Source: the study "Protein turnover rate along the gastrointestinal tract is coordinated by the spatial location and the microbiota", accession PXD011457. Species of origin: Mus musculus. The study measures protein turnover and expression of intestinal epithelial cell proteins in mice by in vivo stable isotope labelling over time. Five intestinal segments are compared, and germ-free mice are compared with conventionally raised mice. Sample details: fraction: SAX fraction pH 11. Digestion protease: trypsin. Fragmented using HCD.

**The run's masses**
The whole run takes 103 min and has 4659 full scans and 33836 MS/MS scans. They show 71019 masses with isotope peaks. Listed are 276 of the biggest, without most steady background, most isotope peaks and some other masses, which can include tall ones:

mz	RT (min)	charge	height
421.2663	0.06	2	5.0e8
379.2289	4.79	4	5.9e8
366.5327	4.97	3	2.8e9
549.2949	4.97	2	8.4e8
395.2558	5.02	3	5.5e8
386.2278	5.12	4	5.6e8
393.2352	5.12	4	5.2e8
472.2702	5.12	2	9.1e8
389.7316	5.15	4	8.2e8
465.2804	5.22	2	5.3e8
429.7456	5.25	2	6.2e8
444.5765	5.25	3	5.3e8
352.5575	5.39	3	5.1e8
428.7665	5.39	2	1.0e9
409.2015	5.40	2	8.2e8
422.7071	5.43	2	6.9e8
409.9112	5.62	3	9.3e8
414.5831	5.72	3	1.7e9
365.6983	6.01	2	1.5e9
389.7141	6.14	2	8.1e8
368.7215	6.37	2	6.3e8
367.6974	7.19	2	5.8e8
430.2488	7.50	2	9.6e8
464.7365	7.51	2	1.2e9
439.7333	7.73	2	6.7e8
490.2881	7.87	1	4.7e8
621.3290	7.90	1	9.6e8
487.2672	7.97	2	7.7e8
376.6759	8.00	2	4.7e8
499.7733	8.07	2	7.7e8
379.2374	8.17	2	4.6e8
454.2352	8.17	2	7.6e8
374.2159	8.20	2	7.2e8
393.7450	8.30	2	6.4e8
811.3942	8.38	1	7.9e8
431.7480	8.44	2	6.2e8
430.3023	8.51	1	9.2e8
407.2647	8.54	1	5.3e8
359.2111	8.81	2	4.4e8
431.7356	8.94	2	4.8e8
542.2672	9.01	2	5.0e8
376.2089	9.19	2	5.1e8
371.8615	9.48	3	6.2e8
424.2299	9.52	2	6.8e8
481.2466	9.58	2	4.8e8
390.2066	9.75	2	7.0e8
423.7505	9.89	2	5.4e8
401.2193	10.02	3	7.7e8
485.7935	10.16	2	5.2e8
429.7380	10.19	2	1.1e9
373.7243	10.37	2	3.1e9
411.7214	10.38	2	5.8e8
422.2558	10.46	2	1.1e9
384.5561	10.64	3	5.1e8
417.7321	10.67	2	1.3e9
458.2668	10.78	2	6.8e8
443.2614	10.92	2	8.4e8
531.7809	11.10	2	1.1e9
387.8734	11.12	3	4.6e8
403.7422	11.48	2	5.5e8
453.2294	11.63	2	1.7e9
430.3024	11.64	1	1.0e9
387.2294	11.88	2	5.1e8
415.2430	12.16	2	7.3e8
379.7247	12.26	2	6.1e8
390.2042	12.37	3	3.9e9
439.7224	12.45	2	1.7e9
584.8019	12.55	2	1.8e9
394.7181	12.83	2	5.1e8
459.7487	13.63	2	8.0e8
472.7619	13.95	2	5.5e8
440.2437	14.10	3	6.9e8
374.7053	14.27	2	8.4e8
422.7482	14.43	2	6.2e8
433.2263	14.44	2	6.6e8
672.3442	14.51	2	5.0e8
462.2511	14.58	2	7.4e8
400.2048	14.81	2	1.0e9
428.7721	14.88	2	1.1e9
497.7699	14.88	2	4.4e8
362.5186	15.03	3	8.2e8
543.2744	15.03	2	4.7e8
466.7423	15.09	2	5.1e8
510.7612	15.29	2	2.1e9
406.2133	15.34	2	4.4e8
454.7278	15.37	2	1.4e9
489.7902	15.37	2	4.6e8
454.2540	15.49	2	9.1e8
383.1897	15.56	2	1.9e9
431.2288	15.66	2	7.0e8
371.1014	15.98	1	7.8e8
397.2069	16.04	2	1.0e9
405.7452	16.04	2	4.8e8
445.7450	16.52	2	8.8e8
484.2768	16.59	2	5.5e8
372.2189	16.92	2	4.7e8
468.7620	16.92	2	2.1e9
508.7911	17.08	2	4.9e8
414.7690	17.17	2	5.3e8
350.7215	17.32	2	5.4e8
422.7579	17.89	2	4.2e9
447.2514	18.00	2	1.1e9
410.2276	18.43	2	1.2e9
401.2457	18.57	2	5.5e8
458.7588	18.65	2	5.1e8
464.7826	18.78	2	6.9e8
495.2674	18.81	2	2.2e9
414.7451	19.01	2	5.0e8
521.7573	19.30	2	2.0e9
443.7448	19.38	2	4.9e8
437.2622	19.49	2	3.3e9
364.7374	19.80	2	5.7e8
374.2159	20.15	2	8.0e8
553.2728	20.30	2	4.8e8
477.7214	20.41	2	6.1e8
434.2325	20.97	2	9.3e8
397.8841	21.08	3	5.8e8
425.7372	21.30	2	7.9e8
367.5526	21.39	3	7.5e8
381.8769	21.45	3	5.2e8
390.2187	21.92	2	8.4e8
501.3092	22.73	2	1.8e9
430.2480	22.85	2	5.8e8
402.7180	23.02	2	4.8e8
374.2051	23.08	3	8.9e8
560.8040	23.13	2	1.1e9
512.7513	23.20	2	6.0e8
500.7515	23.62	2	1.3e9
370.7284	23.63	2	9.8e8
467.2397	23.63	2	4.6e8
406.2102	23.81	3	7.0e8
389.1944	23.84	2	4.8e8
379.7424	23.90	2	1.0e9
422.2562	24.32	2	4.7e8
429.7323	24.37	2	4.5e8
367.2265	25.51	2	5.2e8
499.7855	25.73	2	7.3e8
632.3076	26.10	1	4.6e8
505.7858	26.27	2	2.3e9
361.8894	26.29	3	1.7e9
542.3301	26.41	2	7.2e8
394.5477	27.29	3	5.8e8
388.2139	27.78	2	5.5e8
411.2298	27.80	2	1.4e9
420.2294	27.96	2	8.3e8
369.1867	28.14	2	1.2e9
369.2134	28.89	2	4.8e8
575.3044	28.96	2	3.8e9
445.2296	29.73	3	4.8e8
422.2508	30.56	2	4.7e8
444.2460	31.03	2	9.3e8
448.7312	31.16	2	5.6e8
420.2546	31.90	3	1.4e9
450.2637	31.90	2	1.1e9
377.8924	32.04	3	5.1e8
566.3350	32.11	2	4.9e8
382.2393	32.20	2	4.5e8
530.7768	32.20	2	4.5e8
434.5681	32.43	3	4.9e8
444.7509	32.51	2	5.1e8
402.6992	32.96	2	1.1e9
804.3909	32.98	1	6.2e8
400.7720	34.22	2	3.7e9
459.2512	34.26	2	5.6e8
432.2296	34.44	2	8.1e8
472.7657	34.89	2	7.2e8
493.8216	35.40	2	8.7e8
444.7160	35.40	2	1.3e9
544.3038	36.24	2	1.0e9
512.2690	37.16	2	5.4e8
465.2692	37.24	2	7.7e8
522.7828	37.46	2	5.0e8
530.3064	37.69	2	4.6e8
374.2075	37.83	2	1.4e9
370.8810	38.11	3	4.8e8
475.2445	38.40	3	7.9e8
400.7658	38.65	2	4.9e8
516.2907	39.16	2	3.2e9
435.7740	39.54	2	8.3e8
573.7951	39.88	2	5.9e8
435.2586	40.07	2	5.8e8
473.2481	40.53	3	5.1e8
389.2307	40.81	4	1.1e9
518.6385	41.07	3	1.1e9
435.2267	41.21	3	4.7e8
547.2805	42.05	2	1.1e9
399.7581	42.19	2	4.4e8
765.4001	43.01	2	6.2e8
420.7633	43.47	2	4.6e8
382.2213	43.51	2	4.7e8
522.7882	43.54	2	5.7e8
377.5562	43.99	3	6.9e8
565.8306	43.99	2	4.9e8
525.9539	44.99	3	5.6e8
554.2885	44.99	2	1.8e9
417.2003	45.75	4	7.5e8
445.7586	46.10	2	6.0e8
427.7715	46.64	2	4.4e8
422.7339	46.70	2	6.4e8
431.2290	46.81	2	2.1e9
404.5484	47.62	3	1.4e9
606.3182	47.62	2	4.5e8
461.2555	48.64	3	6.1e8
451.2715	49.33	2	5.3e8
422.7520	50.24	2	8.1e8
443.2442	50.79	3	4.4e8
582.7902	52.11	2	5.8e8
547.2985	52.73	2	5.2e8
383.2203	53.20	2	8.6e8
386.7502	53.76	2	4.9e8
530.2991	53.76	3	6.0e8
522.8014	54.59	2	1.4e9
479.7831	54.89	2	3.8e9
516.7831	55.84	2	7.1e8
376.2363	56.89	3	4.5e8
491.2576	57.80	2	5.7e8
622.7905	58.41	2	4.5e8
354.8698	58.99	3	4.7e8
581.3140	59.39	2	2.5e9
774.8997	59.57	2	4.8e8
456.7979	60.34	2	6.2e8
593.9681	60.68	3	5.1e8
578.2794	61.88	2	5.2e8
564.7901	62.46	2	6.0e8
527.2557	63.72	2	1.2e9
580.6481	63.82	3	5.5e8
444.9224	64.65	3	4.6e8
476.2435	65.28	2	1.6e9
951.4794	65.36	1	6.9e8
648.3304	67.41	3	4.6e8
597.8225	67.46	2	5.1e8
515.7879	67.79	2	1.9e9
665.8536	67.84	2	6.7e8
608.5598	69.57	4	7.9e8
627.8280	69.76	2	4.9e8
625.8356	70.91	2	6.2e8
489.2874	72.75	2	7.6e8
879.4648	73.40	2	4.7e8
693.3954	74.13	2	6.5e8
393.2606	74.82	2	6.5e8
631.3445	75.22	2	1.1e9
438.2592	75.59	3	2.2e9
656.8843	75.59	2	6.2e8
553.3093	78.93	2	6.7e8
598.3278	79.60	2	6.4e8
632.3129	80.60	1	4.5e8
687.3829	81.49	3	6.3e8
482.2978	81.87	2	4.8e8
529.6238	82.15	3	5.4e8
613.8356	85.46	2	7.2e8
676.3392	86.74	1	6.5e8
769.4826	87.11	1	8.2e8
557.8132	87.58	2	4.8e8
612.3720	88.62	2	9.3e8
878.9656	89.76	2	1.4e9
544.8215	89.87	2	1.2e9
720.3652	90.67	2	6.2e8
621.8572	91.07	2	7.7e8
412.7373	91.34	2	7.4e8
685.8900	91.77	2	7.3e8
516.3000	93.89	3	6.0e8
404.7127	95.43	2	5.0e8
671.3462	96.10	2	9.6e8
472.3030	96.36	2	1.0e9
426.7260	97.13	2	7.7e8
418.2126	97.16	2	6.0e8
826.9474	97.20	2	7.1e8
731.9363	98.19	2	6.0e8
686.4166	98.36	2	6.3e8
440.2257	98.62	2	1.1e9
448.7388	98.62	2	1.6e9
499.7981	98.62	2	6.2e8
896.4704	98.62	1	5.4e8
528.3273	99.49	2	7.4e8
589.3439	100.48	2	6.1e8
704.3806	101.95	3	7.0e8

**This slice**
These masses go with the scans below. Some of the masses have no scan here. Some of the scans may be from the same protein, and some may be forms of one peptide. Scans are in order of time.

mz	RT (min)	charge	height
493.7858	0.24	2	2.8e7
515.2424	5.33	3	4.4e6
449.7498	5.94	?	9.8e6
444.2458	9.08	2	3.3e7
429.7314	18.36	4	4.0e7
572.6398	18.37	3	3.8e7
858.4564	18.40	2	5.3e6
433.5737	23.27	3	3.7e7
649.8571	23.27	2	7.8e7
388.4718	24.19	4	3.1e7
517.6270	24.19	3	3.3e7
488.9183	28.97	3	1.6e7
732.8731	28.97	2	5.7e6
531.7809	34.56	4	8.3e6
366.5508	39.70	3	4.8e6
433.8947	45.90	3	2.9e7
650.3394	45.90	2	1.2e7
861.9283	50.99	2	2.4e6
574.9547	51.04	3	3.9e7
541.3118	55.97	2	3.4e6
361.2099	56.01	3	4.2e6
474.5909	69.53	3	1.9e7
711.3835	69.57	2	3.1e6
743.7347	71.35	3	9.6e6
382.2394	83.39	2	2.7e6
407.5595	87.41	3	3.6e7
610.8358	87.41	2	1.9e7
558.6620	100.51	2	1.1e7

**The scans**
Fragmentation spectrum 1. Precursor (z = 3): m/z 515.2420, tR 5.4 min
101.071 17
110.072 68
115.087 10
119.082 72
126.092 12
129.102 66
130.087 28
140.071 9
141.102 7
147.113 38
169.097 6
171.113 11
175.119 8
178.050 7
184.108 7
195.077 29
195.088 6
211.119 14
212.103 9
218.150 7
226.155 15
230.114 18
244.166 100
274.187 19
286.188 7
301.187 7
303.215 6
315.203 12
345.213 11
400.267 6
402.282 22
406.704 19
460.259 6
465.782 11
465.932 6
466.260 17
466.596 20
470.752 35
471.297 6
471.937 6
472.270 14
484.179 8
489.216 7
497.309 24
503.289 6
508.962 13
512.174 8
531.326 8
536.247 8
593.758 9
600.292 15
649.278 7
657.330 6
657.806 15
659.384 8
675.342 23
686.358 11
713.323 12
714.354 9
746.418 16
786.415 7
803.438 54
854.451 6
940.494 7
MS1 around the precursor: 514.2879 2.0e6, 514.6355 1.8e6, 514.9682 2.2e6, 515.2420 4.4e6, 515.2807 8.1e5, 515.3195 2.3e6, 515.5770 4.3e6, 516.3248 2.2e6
Possible sequences:
1. TQDSGDHGSQEVRK	99%
Source protein: Ladinin-1 (Lad1, P57016)
Peak identities:
mz,ion
110.07,imm. H
129.10,y1-H2O
803.44,y7
147.11,y1
470.75,y8++
130.09,y1-NH3
402.28,y3
230.11,b2
101.07,imm. Q
746.42,y6
657.81,y12++
600.29,y11++
713.32,y13-NH3++
212.10,b2-H2O
659.38,y5
531.33,y4
940.49,y8
286.19,y2-NH3
786.42,y7-NH3
303.22,y2

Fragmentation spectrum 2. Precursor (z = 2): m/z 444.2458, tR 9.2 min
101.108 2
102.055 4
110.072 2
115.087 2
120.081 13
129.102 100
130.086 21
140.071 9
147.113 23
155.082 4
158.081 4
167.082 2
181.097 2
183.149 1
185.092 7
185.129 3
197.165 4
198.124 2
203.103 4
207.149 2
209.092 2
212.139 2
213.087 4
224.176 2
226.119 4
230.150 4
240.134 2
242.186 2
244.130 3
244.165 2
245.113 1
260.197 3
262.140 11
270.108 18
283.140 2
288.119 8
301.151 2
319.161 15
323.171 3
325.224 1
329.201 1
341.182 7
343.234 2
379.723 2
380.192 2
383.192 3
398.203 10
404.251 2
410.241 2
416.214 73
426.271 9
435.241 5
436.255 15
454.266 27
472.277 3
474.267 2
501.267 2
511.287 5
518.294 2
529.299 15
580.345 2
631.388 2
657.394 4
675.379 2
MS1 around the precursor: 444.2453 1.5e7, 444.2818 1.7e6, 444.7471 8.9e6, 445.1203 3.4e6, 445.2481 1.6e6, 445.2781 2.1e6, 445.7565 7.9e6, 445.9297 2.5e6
Possible sequences:
1. ETKLPGDK	99%
Source protein: Calnexin (Canx, P35564)
Peak identities:
mz,ion
129.10,y1-H2O
416.21,y4
454.27,b4-H2O
147.11,y1
130.09,y1-NH3
270.11,PGD internal
529.30,y5
319.16,y3
262.14,y2
398.20,y4-H2O
341.18,b3-H2O
435.24,p-H2O++
511.29,y5-H2O
102.06,a1
230.15,TK internal
203.10,a2
657.39,y6
155.08,PG internal
213.09,b2-H2O
472.28,b4
383.19,LPGD internal
244.13,y2-H2O
379.72,y7++
343.23,TKL internal
242.19,KL internal
101.11,imm. K
212.14,TK-H2O internal
301.15,y3-H2O
329.20,y6++
245.11,y2-NH3
325.22,TKL-H2O internal

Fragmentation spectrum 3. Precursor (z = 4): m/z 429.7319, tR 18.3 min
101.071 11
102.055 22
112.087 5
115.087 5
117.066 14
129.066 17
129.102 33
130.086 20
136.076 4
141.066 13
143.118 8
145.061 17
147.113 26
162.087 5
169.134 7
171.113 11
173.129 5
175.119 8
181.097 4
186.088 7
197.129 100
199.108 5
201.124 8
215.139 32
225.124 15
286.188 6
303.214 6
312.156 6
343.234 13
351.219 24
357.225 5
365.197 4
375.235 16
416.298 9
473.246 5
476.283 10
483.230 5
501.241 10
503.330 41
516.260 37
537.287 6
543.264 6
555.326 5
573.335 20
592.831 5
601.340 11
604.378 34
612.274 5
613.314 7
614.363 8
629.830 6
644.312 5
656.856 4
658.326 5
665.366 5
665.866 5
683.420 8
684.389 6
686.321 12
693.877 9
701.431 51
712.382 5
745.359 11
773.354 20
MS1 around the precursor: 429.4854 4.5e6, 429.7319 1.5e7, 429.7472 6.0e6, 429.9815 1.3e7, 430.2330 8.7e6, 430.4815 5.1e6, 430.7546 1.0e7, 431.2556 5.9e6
Possible sequences:
1. ELSGQNRTEPTSIRK	99%
Source protein: Ladinin-1 (Lad1, P57016)
Peak identities:
mz,ion
701.43,y6
503.33,y4
604.38,y5
129.10,y1-H2O
215.14,a2
147.11,y1
351.22,y6++
102.06,a1
130.09,y1-NH3
225.12,b2-H2O
101.07,imm. Q
601.34,y10++
501.24,NRTE internal
416.30,y3
693.88,y12++
683.42,y6-H2O
303.21,y2
286.19,y2-NH3
312.16,b3-H2O
112.09,imm. R-NH3
555.33,PTSIR internal
665.87,y11++ isotope
665.37,y11++
357.23,SIR internal
656.86,y11-NH3++

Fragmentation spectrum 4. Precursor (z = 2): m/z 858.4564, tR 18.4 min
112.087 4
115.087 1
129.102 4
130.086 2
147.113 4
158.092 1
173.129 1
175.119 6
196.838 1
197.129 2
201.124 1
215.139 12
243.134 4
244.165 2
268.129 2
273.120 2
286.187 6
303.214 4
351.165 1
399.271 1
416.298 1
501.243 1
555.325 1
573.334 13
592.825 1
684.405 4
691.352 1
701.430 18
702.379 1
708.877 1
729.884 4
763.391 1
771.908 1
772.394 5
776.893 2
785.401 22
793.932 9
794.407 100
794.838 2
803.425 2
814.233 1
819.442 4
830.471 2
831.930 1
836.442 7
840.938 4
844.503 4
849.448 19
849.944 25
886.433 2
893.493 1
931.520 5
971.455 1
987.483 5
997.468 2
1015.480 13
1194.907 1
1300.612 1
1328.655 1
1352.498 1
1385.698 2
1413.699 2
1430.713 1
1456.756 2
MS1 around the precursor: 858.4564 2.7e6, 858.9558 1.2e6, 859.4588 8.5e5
The same neutral mass as scan 3, at another charge and at about the same time. The peaks in common include scan 3's y1, y2, y3 and y6.
Possible sequences:
1. ELSGQNRTEPTSIRK	99%
Source protein: Ladinin-1 (Lad1, P57016)
Peak identities:
mz,ion
849.94,p-NH3++
849.45,p-H2O++
701.43,y6
1015.48,b9
215.14,a2
793.93,y14++
286.19,y2-NH3
931.52,y8
987.48,a9
243.13,b2
303.21,y2
112.09,imm. R-NH3
147.11,y1
129.10,y1-H2O
684.41,y6-NH3
273.12,SGQ internal
997.47,b9-H2O
830.47,y7
1385.70,a13
776.89,b14-NH3++
886.43,b8
130.09,y1-NH3
1456.76,y13-NH3
1413.70,b13
555.33,PTSIR internal
173.13,LS-CO internal
592.83,y10-NH3++
201.12,LS internal
399.27,y3-NH3
416.30,y3
1300.61,b12
501.24,NRTE internal

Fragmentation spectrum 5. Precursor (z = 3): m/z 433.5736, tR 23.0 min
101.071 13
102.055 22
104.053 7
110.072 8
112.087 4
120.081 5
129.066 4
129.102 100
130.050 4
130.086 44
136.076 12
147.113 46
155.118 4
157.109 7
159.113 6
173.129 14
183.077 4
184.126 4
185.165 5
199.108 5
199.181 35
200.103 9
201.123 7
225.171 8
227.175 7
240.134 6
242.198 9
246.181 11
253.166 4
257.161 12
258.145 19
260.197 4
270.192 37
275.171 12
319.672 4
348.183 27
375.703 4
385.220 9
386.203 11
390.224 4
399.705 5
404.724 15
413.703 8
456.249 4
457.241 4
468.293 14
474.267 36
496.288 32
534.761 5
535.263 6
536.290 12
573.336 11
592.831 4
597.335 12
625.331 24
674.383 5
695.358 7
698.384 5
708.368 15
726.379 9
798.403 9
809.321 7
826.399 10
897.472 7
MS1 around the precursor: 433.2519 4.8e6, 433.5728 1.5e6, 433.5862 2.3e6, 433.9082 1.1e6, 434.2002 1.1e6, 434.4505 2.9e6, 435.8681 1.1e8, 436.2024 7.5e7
Possible sequences:
1. RLPEETVAQQK	99%
Source protein: Ladinin-1 (Lad1, P57016)
Peak identities:
mz,ion
129.10,y1-H2O
147.11,y1
130.09,y1-NH3
270.19,b2
474.27,y4
496.29,b4
625.33,b5
102.06,imm. E
258.15,y2-NH3
708.37,b6-H2O
468.29,a4
101.07,imm. Q
597.34,a5
257.16,y2-H2O
275.17,y2
573.34,y5
386.20,y3-NH3
242.20,a2
726.38,b6
385.22,y3-H2O
240.13,b4-NH3++
698.38,a6
674.38,y6
253.17,b2-NH3
457.24,y4-NH3
112.09,imm. R-NH3
184.13,b3++

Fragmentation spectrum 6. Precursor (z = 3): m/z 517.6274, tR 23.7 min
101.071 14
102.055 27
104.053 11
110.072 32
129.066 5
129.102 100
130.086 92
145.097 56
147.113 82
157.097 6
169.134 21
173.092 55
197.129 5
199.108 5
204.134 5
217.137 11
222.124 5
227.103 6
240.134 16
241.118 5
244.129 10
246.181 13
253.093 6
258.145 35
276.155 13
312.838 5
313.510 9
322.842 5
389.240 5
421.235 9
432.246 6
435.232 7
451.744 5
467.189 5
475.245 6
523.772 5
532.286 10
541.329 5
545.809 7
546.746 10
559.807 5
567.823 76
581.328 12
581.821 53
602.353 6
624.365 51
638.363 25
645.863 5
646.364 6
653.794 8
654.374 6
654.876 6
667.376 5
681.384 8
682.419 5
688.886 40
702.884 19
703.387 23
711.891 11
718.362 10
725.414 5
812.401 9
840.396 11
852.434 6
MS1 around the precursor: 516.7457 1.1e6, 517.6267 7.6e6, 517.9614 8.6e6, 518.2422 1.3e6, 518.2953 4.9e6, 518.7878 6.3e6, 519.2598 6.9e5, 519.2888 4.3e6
Possible sequences:
1. TAAPERRSPPVLEK	99%
Source protein: Ladinin-1 (Lad1, P57016)
Peak identities:
mz,ion
129.10,y1-H2O
130.09,y1-NH3
147.11,y1
145.10,a2
173.09,b2
581.82,b11++
258.15,y2-H2O
102.06,imm. E
638.36,b12++
703.39,b13++ isotope
169.13,PV-CO internal
702.88,b13++
240.13,AAP internal
276.16,y2
532.29,b10++
244.13,b3
681.38,y12-NH3++
435.23,b8++
646.36,y11-NH3++ isotope
654.88,y11++ isotope
227.10,PE internal
852.43,b8-NH3
654.37,y11++
475.25,b9-NH3++
389.24,y3
199.11,PE-CO internal
645.86,y11-NH3++
725.41,y13++
197.13,PV internal
682.42,y6
541.33,y9++
523.77,b10-NH3++

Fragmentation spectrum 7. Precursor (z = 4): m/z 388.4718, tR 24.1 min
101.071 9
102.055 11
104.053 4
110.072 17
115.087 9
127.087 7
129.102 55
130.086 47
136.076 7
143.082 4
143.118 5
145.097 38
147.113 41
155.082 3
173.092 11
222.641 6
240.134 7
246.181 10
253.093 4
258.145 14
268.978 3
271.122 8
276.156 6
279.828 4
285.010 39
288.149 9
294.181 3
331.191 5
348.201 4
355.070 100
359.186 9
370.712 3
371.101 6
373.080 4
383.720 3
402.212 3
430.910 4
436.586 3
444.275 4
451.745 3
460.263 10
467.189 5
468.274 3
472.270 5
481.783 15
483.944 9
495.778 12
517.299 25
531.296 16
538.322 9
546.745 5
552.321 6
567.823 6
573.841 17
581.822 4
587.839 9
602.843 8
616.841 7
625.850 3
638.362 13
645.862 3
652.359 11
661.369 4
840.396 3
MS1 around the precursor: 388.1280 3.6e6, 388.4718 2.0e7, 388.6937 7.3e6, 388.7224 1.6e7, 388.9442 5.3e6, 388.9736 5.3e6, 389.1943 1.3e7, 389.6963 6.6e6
Same neutral mass as scan 6, at another charge and at about the same time. The peaks in common include that scan's b2, b11++, b12++, y1 and y2.
Possible sequences:
1. TAAPERRSPPVLEK	90%
Source protein: Ladinin-1 (Lad1, P57016)
Peak identities:
mz,ion
129.10,y1-H2O
130.09,y1-NH3
147.11,y1
145.10,a2
258.15,y2-H2O
638.36,b12++
102.06,imm. E
173.09,b2
460.26,y12+++
483.94,y13+++
240.13,AAP internal
276.16,y2
581.82,b11++
155.08,b2-H2O
436.59,y11+++
645.86,y11-NH3++
294.18,PPV internal

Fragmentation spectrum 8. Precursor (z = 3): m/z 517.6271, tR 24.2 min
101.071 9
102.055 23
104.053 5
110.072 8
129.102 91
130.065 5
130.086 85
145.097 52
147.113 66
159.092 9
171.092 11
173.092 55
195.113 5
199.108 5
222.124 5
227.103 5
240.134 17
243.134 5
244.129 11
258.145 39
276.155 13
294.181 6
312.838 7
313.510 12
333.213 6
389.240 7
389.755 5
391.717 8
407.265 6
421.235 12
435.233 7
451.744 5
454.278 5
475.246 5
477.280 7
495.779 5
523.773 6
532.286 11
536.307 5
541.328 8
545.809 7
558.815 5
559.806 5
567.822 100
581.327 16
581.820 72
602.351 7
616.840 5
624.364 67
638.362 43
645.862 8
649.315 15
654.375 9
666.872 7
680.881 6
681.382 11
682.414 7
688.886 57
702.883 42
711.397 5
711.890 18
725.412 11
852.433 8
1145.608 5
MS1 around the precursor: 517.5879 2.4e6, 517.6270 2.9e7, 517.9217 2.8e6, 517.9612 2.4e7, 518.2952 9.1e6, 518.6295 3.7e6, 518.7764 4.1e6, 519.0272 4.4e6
The same precursor as scan 6. The peaks in common include that scan's b13++, y1, y2, y3, y6, y9++, y11++ and y13++.
Possible sequences:
1. TAAPERRSPPVLEK	99%
Source protein: Ladinin-1 (Lad1, P57016)
Peak identities:
mz,ion
129.10,y1-H2O
130.09,y1-NH3
581.82,b11++
147.11,y1
173.09,b2
145.10,a2
638.36,b12++
702.88,b13++
258.15,y2-H2O
102.06,imm. E
240.13,AAP internal
276.16,y2
681.38,y12-NH3++
532.29,b10++
244.13,b3
725.41,y13++
654.38,y11++
391.72,b7++
645.86,y11-NH3++
541.33,y9++
852.43,b8-NH3
435.23,b8++
682.41,y6
389.24,y3
523.77,b10-NH3++
294.18,PPV internal
407.27,PPVL internal
199.11,PE-CO internal
227.10,PE internal
475.25,b9-NH3++
536.31,PPVLE internal
243.13,LE internal
195.11,PP internal
1145.61,b11-NH3

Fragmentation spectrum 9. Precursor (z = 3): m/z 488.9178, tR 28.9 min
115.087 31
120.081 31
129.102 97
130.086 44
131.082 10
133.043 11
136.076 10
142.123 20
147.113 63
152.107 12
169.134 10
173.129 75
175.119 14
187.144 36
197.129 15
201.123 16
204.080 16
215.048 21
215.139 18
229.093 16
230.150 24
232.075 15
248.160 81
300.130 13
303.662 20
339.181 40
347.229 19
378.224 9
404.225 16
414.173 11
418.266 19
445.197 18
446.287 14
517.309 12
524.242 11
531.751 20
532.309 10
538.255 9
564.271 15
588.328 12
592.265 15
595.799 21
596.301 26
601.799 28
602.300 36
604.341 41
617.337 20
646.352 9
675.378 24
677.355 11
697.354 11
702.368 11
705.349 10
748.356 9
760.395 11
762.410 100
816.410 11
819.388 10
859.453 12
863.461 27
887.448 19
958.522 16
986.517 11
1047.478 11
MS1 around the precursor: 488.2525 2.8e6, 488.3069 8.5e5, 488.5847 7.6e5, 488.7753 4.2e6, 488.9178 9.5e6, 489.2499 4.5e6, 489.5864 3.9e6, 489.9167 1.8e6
Possible sequences:
1. AC[Carbamidomethyl]GRFINNNAVTK	99%
Source protein: Cullin-1 (Cul1, Q9WTX6)
Peak identities:
mz,ion
129.10,y1-H2O
248.16,y2
147.11,y1
130.09,y1-NH3
120.08,imm. F
230.15,y2-H2O
617.34,y11++
418.27,y4
347.23,y3
445.20,b4
204.08,a2
201.12,y4-NH3++
564.27,a5
232.08,b2
592.27,b5
300.13,NNA internal
677.36,a6
414.17,NNNA internal
760.40,y7
697.35,y12++
133.04,imm. C(cam)
524.24,b9++
1047.48,b9
532.31,y5
819.39,b7
705.35,b6
646.35,y6
Another precursor seems to contribute: LTSASLTQR/2 at m/z 488.77, with y1 175.12, b2 215.14, y3 404.23, y4 517.31, y5 604.34, y6 675.38, y7 762.41, y8 863.46

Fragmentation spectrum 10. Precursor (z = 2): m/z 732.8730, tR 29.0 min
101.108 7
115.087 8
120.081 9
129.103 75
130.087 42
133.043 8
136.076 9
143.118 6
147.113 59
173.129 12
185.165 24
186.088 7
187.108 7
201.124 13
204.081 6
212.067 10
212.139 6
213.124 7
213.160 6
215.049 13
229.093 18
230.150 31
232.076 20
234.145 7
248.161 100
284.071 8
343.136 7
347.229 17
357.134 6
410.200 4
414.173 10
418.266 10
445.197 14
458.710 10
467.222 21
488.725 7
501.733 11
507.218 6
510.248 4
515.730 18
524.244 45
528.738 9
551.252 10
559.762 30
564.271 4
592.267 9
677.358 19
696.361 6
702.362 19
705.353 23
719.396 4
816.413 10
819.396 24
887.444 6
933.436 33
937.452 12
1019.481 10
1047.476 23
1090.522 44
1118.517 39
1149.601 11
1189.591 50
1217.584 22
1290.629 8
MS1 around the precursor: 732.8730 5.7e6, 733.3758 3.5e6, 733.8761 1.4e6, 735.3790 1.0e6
Same neutral mass as scan 9, in a different charge state and at about the same time. Recurring here: scan 9's b6, b7, b9, b9++, y1, y2, y3 and y4.
Possible sequences:
1. AC[Carbamidomethyl]GRFINNNAVTK	99%
Source protein: Cullin-1 (Cul1, Q9WTX6)
Peak identities:
mz,ion
248.16,y2
129.10,y1-H2O
147.11,y1
1189.59,a11
524.24,b9++
1090.52,a10
130.09,y1-NH3
1118.52,b10
933.44,b8
230.15,y2-H2O
559.76,b10++
819.40,b7
1047.48,b9
705.35,b6
1217.58,b11
467.22,b8++
232.08,b2
677.36,a6
515.73,b9-NH3++
229.09,NN internal
347.23,y3
445.20,b4
201.12,VT internal
173.13,VT-CO internal
551.25,b10-NH3++
414.17,NNNA internal
1019.48,a9
418.27,y4
458.71,b8-NH3++
592.27,b5
120.08,imm. F
133.04,imm. C(cam)
343.14,NNN internal
186.09,NA internal
101.11,imm. K
204.08,a2
410.20,b7++
564.27,a5

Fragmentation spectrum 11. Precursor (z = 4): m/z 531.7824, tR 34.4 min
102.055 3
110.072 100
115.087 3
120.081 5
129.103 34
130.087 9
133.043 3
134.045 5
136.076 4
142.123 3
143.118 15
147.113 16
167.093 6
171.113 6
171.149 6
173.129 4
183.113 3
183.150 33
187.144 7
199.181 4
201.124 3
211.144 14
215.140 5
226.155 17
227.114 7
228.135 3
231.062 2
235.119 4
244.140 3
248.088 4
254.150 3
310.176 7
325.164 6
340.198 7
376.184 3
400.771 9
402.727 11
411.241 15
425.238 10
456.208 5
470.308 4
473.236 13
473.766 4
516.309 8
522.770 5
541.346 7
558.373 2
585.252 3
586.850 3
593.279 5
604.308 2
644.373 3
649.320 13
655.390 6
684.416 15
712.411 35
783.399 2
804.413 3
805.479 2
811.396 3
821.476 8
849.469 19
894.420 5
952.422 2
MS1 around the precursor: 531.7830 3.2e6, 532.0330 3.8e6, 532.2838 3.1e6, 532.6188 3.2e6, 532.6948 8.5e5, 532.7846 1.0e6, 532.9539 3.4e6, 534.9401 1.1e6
Possible sequences:
1. SRLLANGHPILNNNHPKND	99%
Source protein: Ceramide synthase 2 (Cers2, Q924Z4)
Peak identities:
mz,ion
110.07,imm. H
712.41,b7
183.15,PI-CO internal
849.47,b8
226.16,PK internal
684.42,a7
211.14,PI internal
473.24,y4
425.24,b8++
821.48,a8
541.35,b5
227.11,b2-NH3
340.20,b3-NH3
655.39,b6
134.05,y1
456.21,y4-NH3
235.12,HP internal
248.09,y2
470.31,b4
473.77,b9++
376.18,y3
586.85,b11++
244.14,b2
228.14,LN internal
231.06,y2-NH3
952.42,y8

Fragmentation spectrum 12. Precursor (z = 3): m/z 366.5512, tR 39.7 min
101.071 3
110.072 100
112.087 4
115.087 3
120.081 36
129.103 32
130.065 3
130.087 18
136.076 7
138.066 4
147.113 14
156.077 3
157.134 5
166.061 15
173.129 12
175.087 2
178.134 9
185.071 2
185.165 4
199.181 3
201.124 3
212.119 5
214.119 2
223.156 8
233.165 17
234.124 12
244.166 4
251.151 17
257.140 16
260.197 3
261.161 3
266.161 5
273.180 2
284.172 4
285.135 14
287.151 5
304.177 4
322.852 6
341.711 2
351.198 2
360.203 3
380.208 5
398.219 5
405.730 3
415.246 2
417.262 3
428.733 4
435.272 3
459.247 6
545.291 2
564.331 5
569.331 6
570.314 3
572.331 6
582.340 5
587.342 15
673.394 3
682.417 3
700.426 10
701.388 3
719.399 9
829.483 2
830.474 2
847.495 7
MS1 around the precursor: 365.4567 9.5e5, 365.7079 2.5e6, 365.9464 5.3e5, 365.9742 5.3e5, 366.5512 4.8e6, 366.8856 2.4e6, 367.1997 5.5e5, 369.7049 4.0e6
Possible sequences:
1. LHFIFRHK	99%
Source protein: Calnexin (Canx, P35564)
Peak identities:
mz,ion
110.07,imm. H
120.08,imm. F
129.10,y1-H2O
130.09,y1-NH3
251.15,b2
233.17,FI-CO internal
257.14,HF-CO internal
587.34,y4
147.11,y1
285.14,HF internal
700.43,y5
223.16,a2
847.50,y6
569.33,y4-H2O
266.16,y2-H2O
564.33,FIFR internal
398.22,b3
380.21,b3-H2O
112.09,imm. R-NH3
284.17,y2
304.18,FR internal
417.26,IFR internal
261.16,FI internal
570.31,y4-NH3
830.47,y6-NH3
545.29,HFIF internal

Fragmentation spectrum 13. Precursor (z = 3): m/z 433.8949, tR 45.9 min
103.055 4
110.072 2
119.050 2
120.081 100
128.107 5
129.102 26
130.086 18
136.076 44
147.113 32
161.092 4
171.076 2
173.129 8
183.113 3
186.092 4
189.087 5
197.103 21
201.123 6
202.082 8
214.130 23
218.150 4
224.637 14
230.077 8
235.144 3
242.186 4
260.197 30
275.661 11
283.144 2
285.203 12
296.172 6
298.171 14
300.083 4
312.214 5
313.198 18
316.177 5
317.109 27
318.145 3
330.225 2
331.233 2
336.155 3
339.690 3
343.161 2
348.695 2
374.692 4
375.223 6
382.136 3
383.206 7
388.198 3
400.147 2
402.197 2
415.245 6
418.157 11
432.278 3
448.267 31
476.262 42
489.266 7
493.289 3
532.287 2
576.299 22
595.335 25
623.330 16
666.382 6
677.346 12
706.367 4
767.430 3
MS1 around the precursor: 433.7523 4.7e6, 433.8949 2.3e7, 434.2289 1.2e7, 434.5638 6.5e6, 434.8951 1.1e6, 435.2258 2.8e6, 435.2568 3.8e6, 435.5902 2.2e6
Possible sequences:
1. GRVYFTSNDIK	99%
Source protein: CAR-like soluble protein (Gm1123, Q1RME4)
Peak identities:
mz,ion
120.08,imm. F
136.08,imm. Y
476.26,b4
147.11,y1
448.27,a4
260.20,y2
317.11,SND internal
129.10,y1-H2O
595.34,a5
214.13,b2
576.30,y5
197.10,b2-NH3
130.09,y1-NH3
313.20,b3
623.33,b5
285.20,a3
677.35,y6
418.16,TSND internal
230.08,ND internal
202.08,SN internal
489.27,y4
296.17,b3-NH3
375.22,y3
189.09,TS internal
242.19,y2-H2O
706.37,b6-H2O
161.09,TS-CO internal
336.16,FTS internal
318.15,FTS-H2O internal
343.16,NDI internal
171.08,TS-H2O internal

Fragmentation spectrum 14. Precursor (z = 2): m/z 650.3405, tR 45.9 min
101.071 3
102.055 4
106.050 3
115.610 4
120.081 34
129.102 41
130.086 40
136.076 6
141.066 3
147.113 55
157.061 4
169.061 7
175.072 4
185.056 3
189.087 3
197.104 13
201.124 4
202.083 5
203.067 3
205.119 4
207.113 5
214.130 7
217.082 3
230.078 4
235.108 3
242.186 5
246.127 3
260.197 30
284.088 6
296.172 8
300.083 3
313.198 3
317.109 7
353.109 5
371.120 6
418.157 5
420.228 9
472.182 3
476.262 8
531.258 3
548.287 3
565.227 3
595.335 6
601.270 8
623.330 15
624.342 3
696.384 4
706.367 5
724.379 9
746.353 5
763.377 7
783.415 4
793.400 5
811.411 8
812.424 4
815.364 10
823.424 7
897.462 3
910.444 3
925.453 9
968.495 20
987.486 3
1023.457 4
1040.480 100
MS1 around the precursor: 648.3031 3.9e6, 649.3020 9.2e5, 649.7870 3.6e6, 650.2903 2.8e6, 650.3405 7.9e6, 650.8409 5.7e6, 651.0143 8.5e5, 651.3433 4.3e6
Same neutral mass as scan 13, at another charge and at about the same time. Recurring here: scan 13's b2, b3, b4, b5, y1 and y2.
Possible sequences:
1. GRVYFTSNDIK	99%
Source protein: CAR-like soluble protein (Gm1123, Q1RME4)
Peak identities:
mz,ion
1040.48,b9
147.11,y1
129.10,y1-H2O
130.09,y1-NH3
120.08,imm. F
260.20,y2
623.33,b5
197.10,b2-NH3
724.38,b6
925.45,b8
296.17,b3-NH3
476.26,b4
811.41,b7
214.13,b2
317.11,SND internal
595.34,a5
136.08,imm. Y
202.08,SN internal
418.16,TSND internal
242.19,y2-H2O
793.40,b7-H2O
706.37,b6-H2O
1023.46,b9-NH3
696.38,a6
230.08,ND internal
783.42,a7
189.09,TS internal
897.46,a8
987.49,y8
313.20,b3

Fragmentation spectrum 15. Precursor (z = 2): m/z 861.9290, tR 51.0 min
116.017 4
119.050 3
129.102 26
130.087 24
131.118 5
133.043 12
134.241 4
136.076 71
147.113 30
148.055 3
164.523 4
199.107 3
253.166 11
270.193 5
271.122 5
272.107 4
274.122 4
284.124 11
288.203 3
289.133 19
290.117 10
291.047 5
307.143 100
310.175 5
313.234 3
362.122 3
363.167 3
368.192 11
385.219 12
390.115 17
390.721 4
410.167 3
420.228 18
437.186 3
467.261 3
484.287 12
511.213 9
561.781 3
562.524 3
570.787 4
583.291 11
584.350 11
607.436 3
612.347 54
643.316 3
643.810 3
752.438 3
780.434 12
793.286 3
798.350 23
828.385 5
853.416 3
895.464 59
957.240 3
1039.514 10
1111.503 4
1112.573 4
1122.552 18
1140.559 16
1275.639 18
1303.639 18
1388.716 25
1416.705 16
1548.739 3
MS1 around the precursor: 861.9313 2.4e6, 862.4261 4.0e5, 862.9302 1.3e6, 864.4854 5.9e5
Possible sequences:
1. IRDVQPADSGTYLC[Carbamidomethyl]K	99%
Source protein: CAR-like soluble protein (Gm1123, Q1RME4)
Peak identities:
mz,ion
307.14,y2
136.08,imm. Y
895.46,b8
612.35,b5
147.11,y1
129.10,y1-H2O
1388.72,a13
130.09,y1-NH3
289.13,y2-H2O
420.23,y3
1275.64,a12
1122.55,b11-H2O
1303.64,b12
1140.56,b11
1416.71,b13
133.04,imm. C(cam)
780.43,b7
484.29,b4
385.22,b3
253.17,b2-NH3
583.29,y4
368.19,b3-NH3
284.12,PAD internal
584.35,a5
290.12,y2-NH3
1039.51,b10
828.39,y7
270.19,b2
274.12,LC[Carbamidomethyl] internal
570.79,b11++
1111.50,y10
390.72,b7++
1112.57,a11
643.32,b12-H2O++
561.78,b11-H2O++
467.26,b4-NH3
853.42,p-NH3++
752.44,a7
643.81,b12-NH3++
437.19,YLC[Carbamidomethyl] internal

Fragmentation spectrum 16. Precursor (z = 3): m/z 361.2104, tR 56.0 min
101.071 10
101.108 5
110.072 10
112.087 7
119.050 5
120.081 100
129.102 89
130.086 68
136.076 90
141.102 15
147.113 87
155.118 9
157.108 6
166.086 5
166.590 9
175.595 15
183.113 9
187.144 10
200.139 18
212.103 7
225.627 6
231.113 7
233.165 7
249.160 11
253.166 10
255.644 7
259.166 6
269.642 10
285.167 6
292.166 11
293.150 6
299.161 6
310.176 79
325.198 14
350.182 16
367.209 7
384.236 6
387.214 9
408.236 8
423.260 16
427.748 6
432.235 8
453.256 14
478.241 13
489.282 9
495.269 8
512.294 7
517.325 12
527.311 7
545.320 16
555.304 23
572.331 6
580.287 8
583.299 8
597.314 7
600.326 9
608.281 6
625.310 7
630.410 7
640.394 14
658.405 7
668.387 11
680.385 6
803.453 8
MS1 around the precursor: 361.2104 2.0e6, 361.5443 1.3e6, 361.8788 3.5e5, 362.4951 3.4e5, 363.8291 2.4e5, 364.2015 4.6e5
Possible sequences:
1. NLRQFIYK	99%
Source protein: Engulfment and cell motility protein 3 (Elmo3, Q8BYZ7)
Peak identities:
mz,ion
120.08,imm. F
136.08,imm. Y
129.10,y1-H2O
147.11,y1
310.18,y2
130.09,y1-NH3
200.14,a2
545.32,LRQF internal
423.26,y3
292.17,y2-H2O
101.07,imm. Q
495.27,b4-NH3
432.24,RQF internal
112.09,imm. R-NH3
512.29,b4
367.21,b3-NH3
384.24,b3
427.75,y6++
293.15,y2-NH3
285.17,RQ internal
101.11,imm. K

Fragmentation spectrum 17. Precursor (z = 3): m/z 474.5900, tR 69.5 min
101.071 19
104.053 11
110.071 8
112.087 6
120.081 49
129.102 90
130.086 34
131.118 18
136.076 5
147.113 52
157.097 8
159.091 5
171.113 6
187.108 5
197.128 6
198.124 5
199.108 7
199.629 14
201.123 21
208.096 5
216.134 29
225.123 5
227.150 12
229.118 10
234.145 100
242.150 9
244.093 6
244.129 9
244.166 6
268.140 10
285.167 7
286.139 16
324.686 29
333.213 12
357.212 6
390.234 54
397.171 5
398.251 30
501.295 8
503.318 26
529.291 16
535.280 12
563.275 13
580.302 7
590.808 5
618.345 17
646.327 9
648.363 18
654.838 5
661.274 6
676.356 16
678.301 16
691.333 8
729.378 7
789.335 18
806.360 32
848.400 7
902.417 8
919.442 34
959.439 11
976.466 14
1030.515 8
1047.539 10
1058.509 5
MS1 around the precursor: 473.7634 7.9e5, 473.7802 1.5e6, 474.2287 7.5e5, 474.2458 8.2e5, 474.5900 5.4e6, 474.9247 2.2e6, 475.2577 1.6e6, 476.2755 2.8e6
Possible sequences:
1. LQRMFQDIGVSK	99%
Source protein: Cullin-1 (Cul1, Q9WTX6)
Peak identities:
mz,ion
234.15,y2
129.10,y1-H2O
390.23,y4
147.11,y1
120.08,imm. F
130.09,y1-NH3
919.44,b7
398.25,b3
216.13,y2-H2O
503.32,y5
201.12,DI-CO internal
101.07,imm. Q
648.36,a5
618.35,y6
286.14,DIG internal
676.36,b5
529.29,b4
199.63,b3++
563.28,QRMF internal
333.21,y3
104.05,imm. M
229.12,DI internal
242.15,b2
646.33,y11-NH3++
244.13,GVS internal
157.10,GV internal
902.42,b7-NH3
501.30,a4
285.17,QR internal
729.38,y7-NH3
112.09,imm. R-NH3
171.11,IG internal
357.21,IGVS internal
244.09,QD internal
590.81,y10++
654.84,y11++
187.11,y4-NH3++
225.12,b2-NH3

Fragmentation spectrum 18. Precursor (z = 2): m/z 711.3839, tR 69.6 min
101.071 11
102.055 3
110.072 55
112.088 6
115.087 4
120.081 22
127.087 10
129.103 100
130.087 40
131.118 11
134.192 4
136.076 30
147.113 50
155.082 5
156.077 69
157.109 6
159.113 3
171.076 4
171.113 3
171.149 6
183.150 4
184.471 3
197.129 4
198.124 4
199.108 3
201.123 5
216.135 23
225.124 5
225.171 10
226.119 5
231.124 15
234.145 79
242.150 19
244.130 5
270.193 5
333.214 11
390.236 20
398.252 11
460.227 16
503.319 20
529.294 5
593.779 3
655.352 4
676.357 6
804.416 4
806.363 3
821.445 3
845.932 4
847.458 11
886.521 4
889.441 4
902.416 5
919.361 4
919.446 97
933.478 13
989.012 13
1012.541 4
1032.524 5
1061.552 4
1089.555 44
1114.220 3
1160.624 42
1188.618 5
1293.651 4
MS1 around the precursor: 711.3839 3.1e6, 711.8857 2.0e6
Same neutral mass as scan 17, at another charge and at about the same time. Shared peaks include scan 17's b4, b5, b7, y1, y2, y3, y4 and y5.
Possible sequences:
1. LQRMFQDIGVSK	99%
Source protein: Cullin-1 (Cul1, Q9WTX6)
Peak identities:
mz,ion
129.10,y1-H2O
919.45,b7
234.15,y2
147.11,y1
1089.56,b9
1160.62,a10
130.09,y1-NH3
216.14,y2-H2O
120.08,imm. F
503.32,y5
390.24,y4
242.15,b2
460.23,b7++
398.25,b3
333.21,y3
101.07,imm. Q
112.09,imm. R-NH3
676.36,b5
244.13,GVS internal
225.12,b2-NH3
902.42,b7-NH3
226.12,GVS-H2O internal
1188.62,b10
529.29,b4
1032.52,b8
804.42,b6
1061.55,a9
171.11,IG internal

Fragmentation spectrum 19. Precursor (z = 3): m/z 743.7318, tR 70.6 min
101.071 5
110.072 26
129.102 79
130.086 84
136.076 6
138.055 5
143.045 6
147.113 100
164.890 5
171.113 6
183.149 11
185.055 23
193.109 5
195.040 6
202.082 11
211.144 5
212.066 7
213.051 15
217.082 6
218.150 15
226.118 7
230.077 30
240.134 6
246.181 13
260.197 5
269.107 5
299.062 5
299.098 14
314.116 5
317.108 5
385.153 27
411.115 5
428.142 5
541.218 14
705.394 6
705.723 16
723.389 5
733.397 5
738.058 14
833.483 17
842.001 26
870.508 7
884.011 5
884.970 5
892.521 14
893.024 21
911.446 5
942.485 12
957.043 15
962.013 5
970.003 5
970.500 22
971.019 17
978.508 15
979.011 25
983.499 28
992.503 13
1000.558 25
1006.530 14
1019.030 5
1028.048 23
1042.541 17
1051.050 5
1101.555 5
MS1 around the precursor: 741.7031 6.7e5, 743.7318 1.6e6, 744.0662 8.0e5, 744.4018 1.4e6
Possible sequences:
1. DNSETPLTRSASVRLPASTVK	90%
Source protein: Ladinin-1 (Lad1, P57016)
Peak identities:
mz,ion
147.11,y1
130.09,y1-NH3
129.10,y1-H2O
230.08,b2
983.50,b19-H2O++
842.00,y16++
1000.56,y19++
893.02,y17++ isotope
833.48,y16-NH3++
957.04,y18++
213.05,b2-NH3
892.52,y17++
738.06,p-NH3+++
299.10,b3-H2O
992.50,b19++
246.18,y2
202.08,a2
183.15,PL-CO internal
212.07,b2-H2O
217.08,SE internal
705.39,y20+++
211.14,PL internal
317.11,b3
428.14,b4-H2O
884.01,y17-NH3++

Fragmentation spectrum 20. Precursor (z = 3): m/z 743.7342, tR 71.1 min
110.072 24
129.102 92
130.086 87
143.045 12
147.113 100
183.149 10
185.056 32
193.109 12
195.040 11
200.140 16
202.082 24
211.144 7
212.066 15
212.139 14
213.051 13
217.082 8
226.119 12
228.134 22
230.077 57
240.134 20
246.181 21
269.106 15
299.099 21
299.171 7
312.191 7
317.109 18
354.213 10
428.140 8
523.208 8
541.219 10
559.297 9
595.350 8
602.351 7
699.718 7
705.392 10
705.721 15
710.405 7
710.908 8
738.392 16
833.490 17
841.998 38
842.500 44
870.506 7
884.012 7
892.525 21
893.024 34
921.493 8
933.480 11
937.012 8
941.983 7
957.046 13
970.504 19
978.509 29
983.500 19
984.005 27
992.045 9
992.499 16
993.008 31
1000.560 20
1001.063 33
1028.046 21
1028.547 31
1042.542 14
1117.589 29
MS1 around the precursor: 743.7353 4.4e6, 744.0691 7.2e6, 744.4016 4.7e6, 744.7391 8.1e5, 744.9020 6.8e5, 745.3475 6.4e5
Same precursor as scan 19. Shared peaks include scan 19's b19++, y1, y2, y16++, y17++, y18++, y19++ and y20+++.
Possible sequences:
1. DNSETPLTRSASVRLPASTVK	90%
Source protein: Ladinin-1 (Lad1, P57016)
Peak identities:
mz,ion
147.11,y1
129.10,y1-H2O
130.09,y1-NH3
230.08,b2
842.50,y16++ isotope
842.00,y16++
893.02,y17++ isotope
1001.06,y19++ isotope
993.01,b19++ isotope
984.01,b19-H2O++ isotope
202.08,a2
246.18,y2
299.10,b3-H2O
892.53,y17++
1000.56,y19++
983.50,b19-H2O++
317.11,b3
833.49,y16-NH3++
992.50,b19++
705.72,y20+++ isotope
212.07,b2-H2O
957.05,y18++
213.05,b2-NH3
705.39,y20+++
183.15,PL-CO internal
992.05,y19-NH3++
428.14,b4-H2O
217.08,SE internal
941.98,b18++
312.19,TPL internal
884.01,y17-NH3++
602.35,y6
211.14,PL internal

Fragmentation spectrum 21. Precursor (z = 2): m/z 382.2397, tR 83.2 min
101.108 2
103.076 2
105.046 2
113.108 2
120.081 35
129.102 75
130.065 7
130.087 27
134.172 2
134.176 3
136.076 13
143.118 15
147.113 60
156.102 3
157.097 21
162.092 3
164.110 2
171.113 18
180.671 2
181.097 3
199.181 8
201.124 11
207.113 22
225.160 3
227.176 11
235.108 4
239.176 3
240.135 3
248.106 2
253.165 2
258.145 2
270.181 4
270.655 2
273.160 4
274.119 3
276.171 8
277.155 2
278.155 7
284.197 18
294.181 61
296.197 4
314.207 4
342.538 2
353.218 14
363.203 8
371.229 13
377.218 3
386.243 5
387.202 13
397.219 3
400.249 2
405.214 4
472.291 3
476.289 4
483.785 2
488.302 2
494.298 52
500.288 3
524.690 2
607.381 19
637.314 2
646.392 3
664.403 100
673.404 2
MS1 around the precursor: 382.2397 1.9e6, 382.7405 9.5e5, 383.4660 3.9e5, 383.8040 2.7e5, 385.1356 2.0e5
Possible sequences:
1. VGLLSFK	98%
Source protein: WD repeat-containing protein 44 (Wdr44, Q6NVE8)
Peak identities:
mz,ion
664.40,y6
129.10,a2
294.18,y2
147.11,y1
494.30,y4
120.08,imm. F
130.09,y1-NH3
207.11,SF-CO internal
157.10,b2
607.38,y5
171.11,GL internal
284.20,GLL internal
143.12,GL-CO internal
371.23,GLLS internal
227.18,LL internal
201.12,LS internal
276.17,y2-H2O
199.18,LL-CO internal
363.20,y3-H2O
270.18,b3
296.20,LLS-H2O internal
314.21,LLS internal
235.11,SF internal
476.29,y4-H2O
646.39,y6-H2O
277.16,y2-NH3
101.11,imm. K

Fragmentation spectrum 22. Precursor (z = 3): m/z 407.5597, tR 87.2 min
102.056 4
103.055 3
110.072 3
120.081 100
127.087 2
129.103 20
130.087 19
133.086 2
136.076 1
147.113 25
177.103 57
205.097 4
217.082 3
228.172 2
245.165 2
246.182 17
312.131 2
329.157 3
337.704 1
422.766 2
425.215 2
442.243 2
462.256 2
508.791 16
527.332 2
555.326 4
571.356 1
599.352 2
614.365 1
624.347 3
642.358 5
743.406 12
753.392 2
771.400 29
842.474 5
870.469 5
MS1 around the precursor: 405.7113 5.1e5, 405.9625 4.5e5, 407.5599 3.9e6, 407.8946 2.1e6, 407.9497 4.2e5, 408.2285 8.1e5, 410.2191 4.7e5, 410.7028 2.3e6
Possible sequences:
1. GFGDRLLSEVK	99%
Source protein: Beta-centractin (Actr1b, Q8R5C5) (or a close relative)
Peak identities:
mz,ion
120.08,imm. F
177.10,a2
147.11,y1
129.10,y1-H2O
130.09,y1-NH3
246.18,y2
508.79,y9++
102.06,imm. E
205.10,b2
217.08,SE internal
329.16,GDR internal
422.77,y7++
462.26,y4
228.17,y2-H2O
442.24,GDRL internal

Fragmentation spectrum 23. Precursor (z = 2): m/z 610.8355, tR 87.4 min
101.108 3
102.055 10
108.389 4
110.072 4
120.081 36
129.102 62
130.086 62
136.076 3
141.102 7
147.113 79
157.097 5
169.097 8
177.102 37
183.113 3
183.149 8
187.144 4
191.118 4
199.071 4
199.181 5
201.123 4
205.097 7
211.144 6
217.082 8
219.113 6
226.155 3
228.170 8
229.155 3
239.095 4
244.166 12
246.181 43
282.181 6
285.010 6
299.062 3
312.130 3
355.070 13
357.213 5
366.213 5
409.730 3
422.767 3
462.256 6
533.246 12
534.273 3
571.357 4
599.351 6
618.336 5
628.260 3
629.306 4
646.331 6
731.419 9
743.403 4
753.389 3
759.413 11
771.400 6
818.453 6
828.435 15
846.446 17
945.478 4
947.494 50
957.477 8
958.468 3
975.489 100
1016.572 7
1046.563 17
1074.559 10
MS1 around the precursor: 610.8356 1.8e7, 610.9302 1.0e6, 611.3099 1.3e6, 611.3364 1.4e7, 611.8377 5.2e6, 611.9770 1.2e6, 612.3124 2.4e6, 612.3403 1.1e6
Same neutral mass as scan 22, at another charge and at about the same time. Shared peaks include that scan's b2, y1, y2, y4 and y7++.
Possible sequences:
1. GFGDRLLSEVK	99%
Source protein: Beta-centractin (Actr1b, Q8R5C5) (or a close relative)
Peak identities:
mz,ion
975.49,b9
147.11,y1
129.10,y1-H2O
130.09,y1-NH3
947.49,a9
246.18,y2
177.10,a2
120.08,imm. F
846.45,b8
1046.56,a10
828.44,b8-H2O
533.25,b5
759.41,b7
102.06,imm. E
1074.56,b10
731.42,a7
228.17,y2-H2O
217.08,SE internal
957.48,b9-H2O
205.10,b2
1016.57,y9
646.33,b6
462.26,y4
818.45,a8
357.21,y3-H2O
618.34,a6
629.31,b6-NH3
201.12,LS internal
199.07,SE-H2O internal
101.11,imm. K
183.11,LS-H2O internal
229.16,y2-NH3
422.77,y7++
958.47,b9-NH3

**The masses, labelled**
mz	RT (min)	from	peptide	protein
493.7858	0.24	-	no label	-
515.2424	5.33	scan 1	TQDSGDHGSQEVRK	Lad1
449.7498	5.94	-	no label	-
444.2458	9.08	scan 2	ETKLPGDK	Canx
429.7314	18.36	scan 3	ELSGQNRTEPTSIRK	Lad1
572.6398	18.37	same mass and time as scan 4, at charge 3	ELSGQNRTEPTSIRK	Lad1
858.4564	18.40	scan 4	ELSGQNRTEPTSIRK	Lad1
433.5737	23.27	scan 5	RLPEETVAQQK	Lad1
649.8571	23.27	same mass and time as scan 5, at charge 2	RLPEETVAQQK	Lad1
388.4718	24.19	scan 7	TAAPERRSPPVLEK	Lad1
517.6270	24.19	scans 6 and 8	TAAPERRSPPVLEK	Lad1
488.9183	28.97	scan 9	AC[Carbamidomethyl]GRFINNNAVTK	Cul1
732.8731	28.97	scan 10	AC[Carbamidomethyl]GRFINNNAVTK	Cul1
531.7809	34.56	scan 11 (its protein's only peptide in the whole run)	SRLLANGHPILNNNHPKND	Cers2 (rests on one peptide)
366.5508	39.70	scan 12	LHFIFRHK	Canx
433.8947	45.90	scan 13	GRVYFTSNDIK	CAR-like soluble protein (Q1RME4)
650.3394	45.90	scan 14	GRVYFTSNDIK	CAR-like soluble protein (Q1RME4)
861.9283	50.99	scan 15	IRDVQPADSGTYLC[Carbamidomethyl]K	CAR-like soluble protein (Q1RME4)
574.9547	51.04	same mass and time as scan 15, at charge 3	IRDVQPADSGTYLC[Carbamidomethyl]K	CAR-like soluble protein (Q1RME4)
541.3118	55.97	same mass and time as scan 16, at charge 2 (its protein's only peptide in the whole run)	NLRQFIYK	Elmo3 (rests on one peptide)
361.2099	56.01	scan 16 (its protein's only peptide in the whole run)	NLRQFIYK	Elmo3 (rests on one peptide)
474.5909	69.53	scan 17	LQRMFQDIGVSK	Cul1
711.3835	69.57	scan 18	LQRMFQDIGVSK	Cul1
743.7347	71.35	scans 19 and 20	DNSETPLTRSASVRLPASTVK	Lad1
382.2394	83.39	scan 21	VGLLSFK	Wdr44
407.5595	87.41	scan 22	GFGDRLLSEVK	Actr1b (or a close relative)
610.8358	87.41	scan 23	GFGDRLLSEVK	Actr1b (or a close relative)
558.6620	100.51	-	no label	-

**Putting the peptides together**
- Scans 1, 3, 4, 5, 6, 7, 8, 19 and 20: 5 peptides of Ladinin-1 (Lad1, P57016). These scans cover residues 170-180, 252-265, 394-414, 459-473 and 493-506 of its 528 residues.
- Scans 2 and 12: 2 peptides of Calnexin (Canx, P35564). These scans cover residues 112-119 and 201-208 of its 591 residues.
- Scans 9, 10, 17 and 18: 2 peptides of Cullin-1 (Cul1, Q9WTX6). These scans cover residues 398-410 and 504-515 of its 776 residues.
- Scans 13, 14 and 15: 2 peptides of CAR-like soluble protein (Gm1123, Q1RME4). These scans cover residues 108-122 and 215-225 of its 390 residues.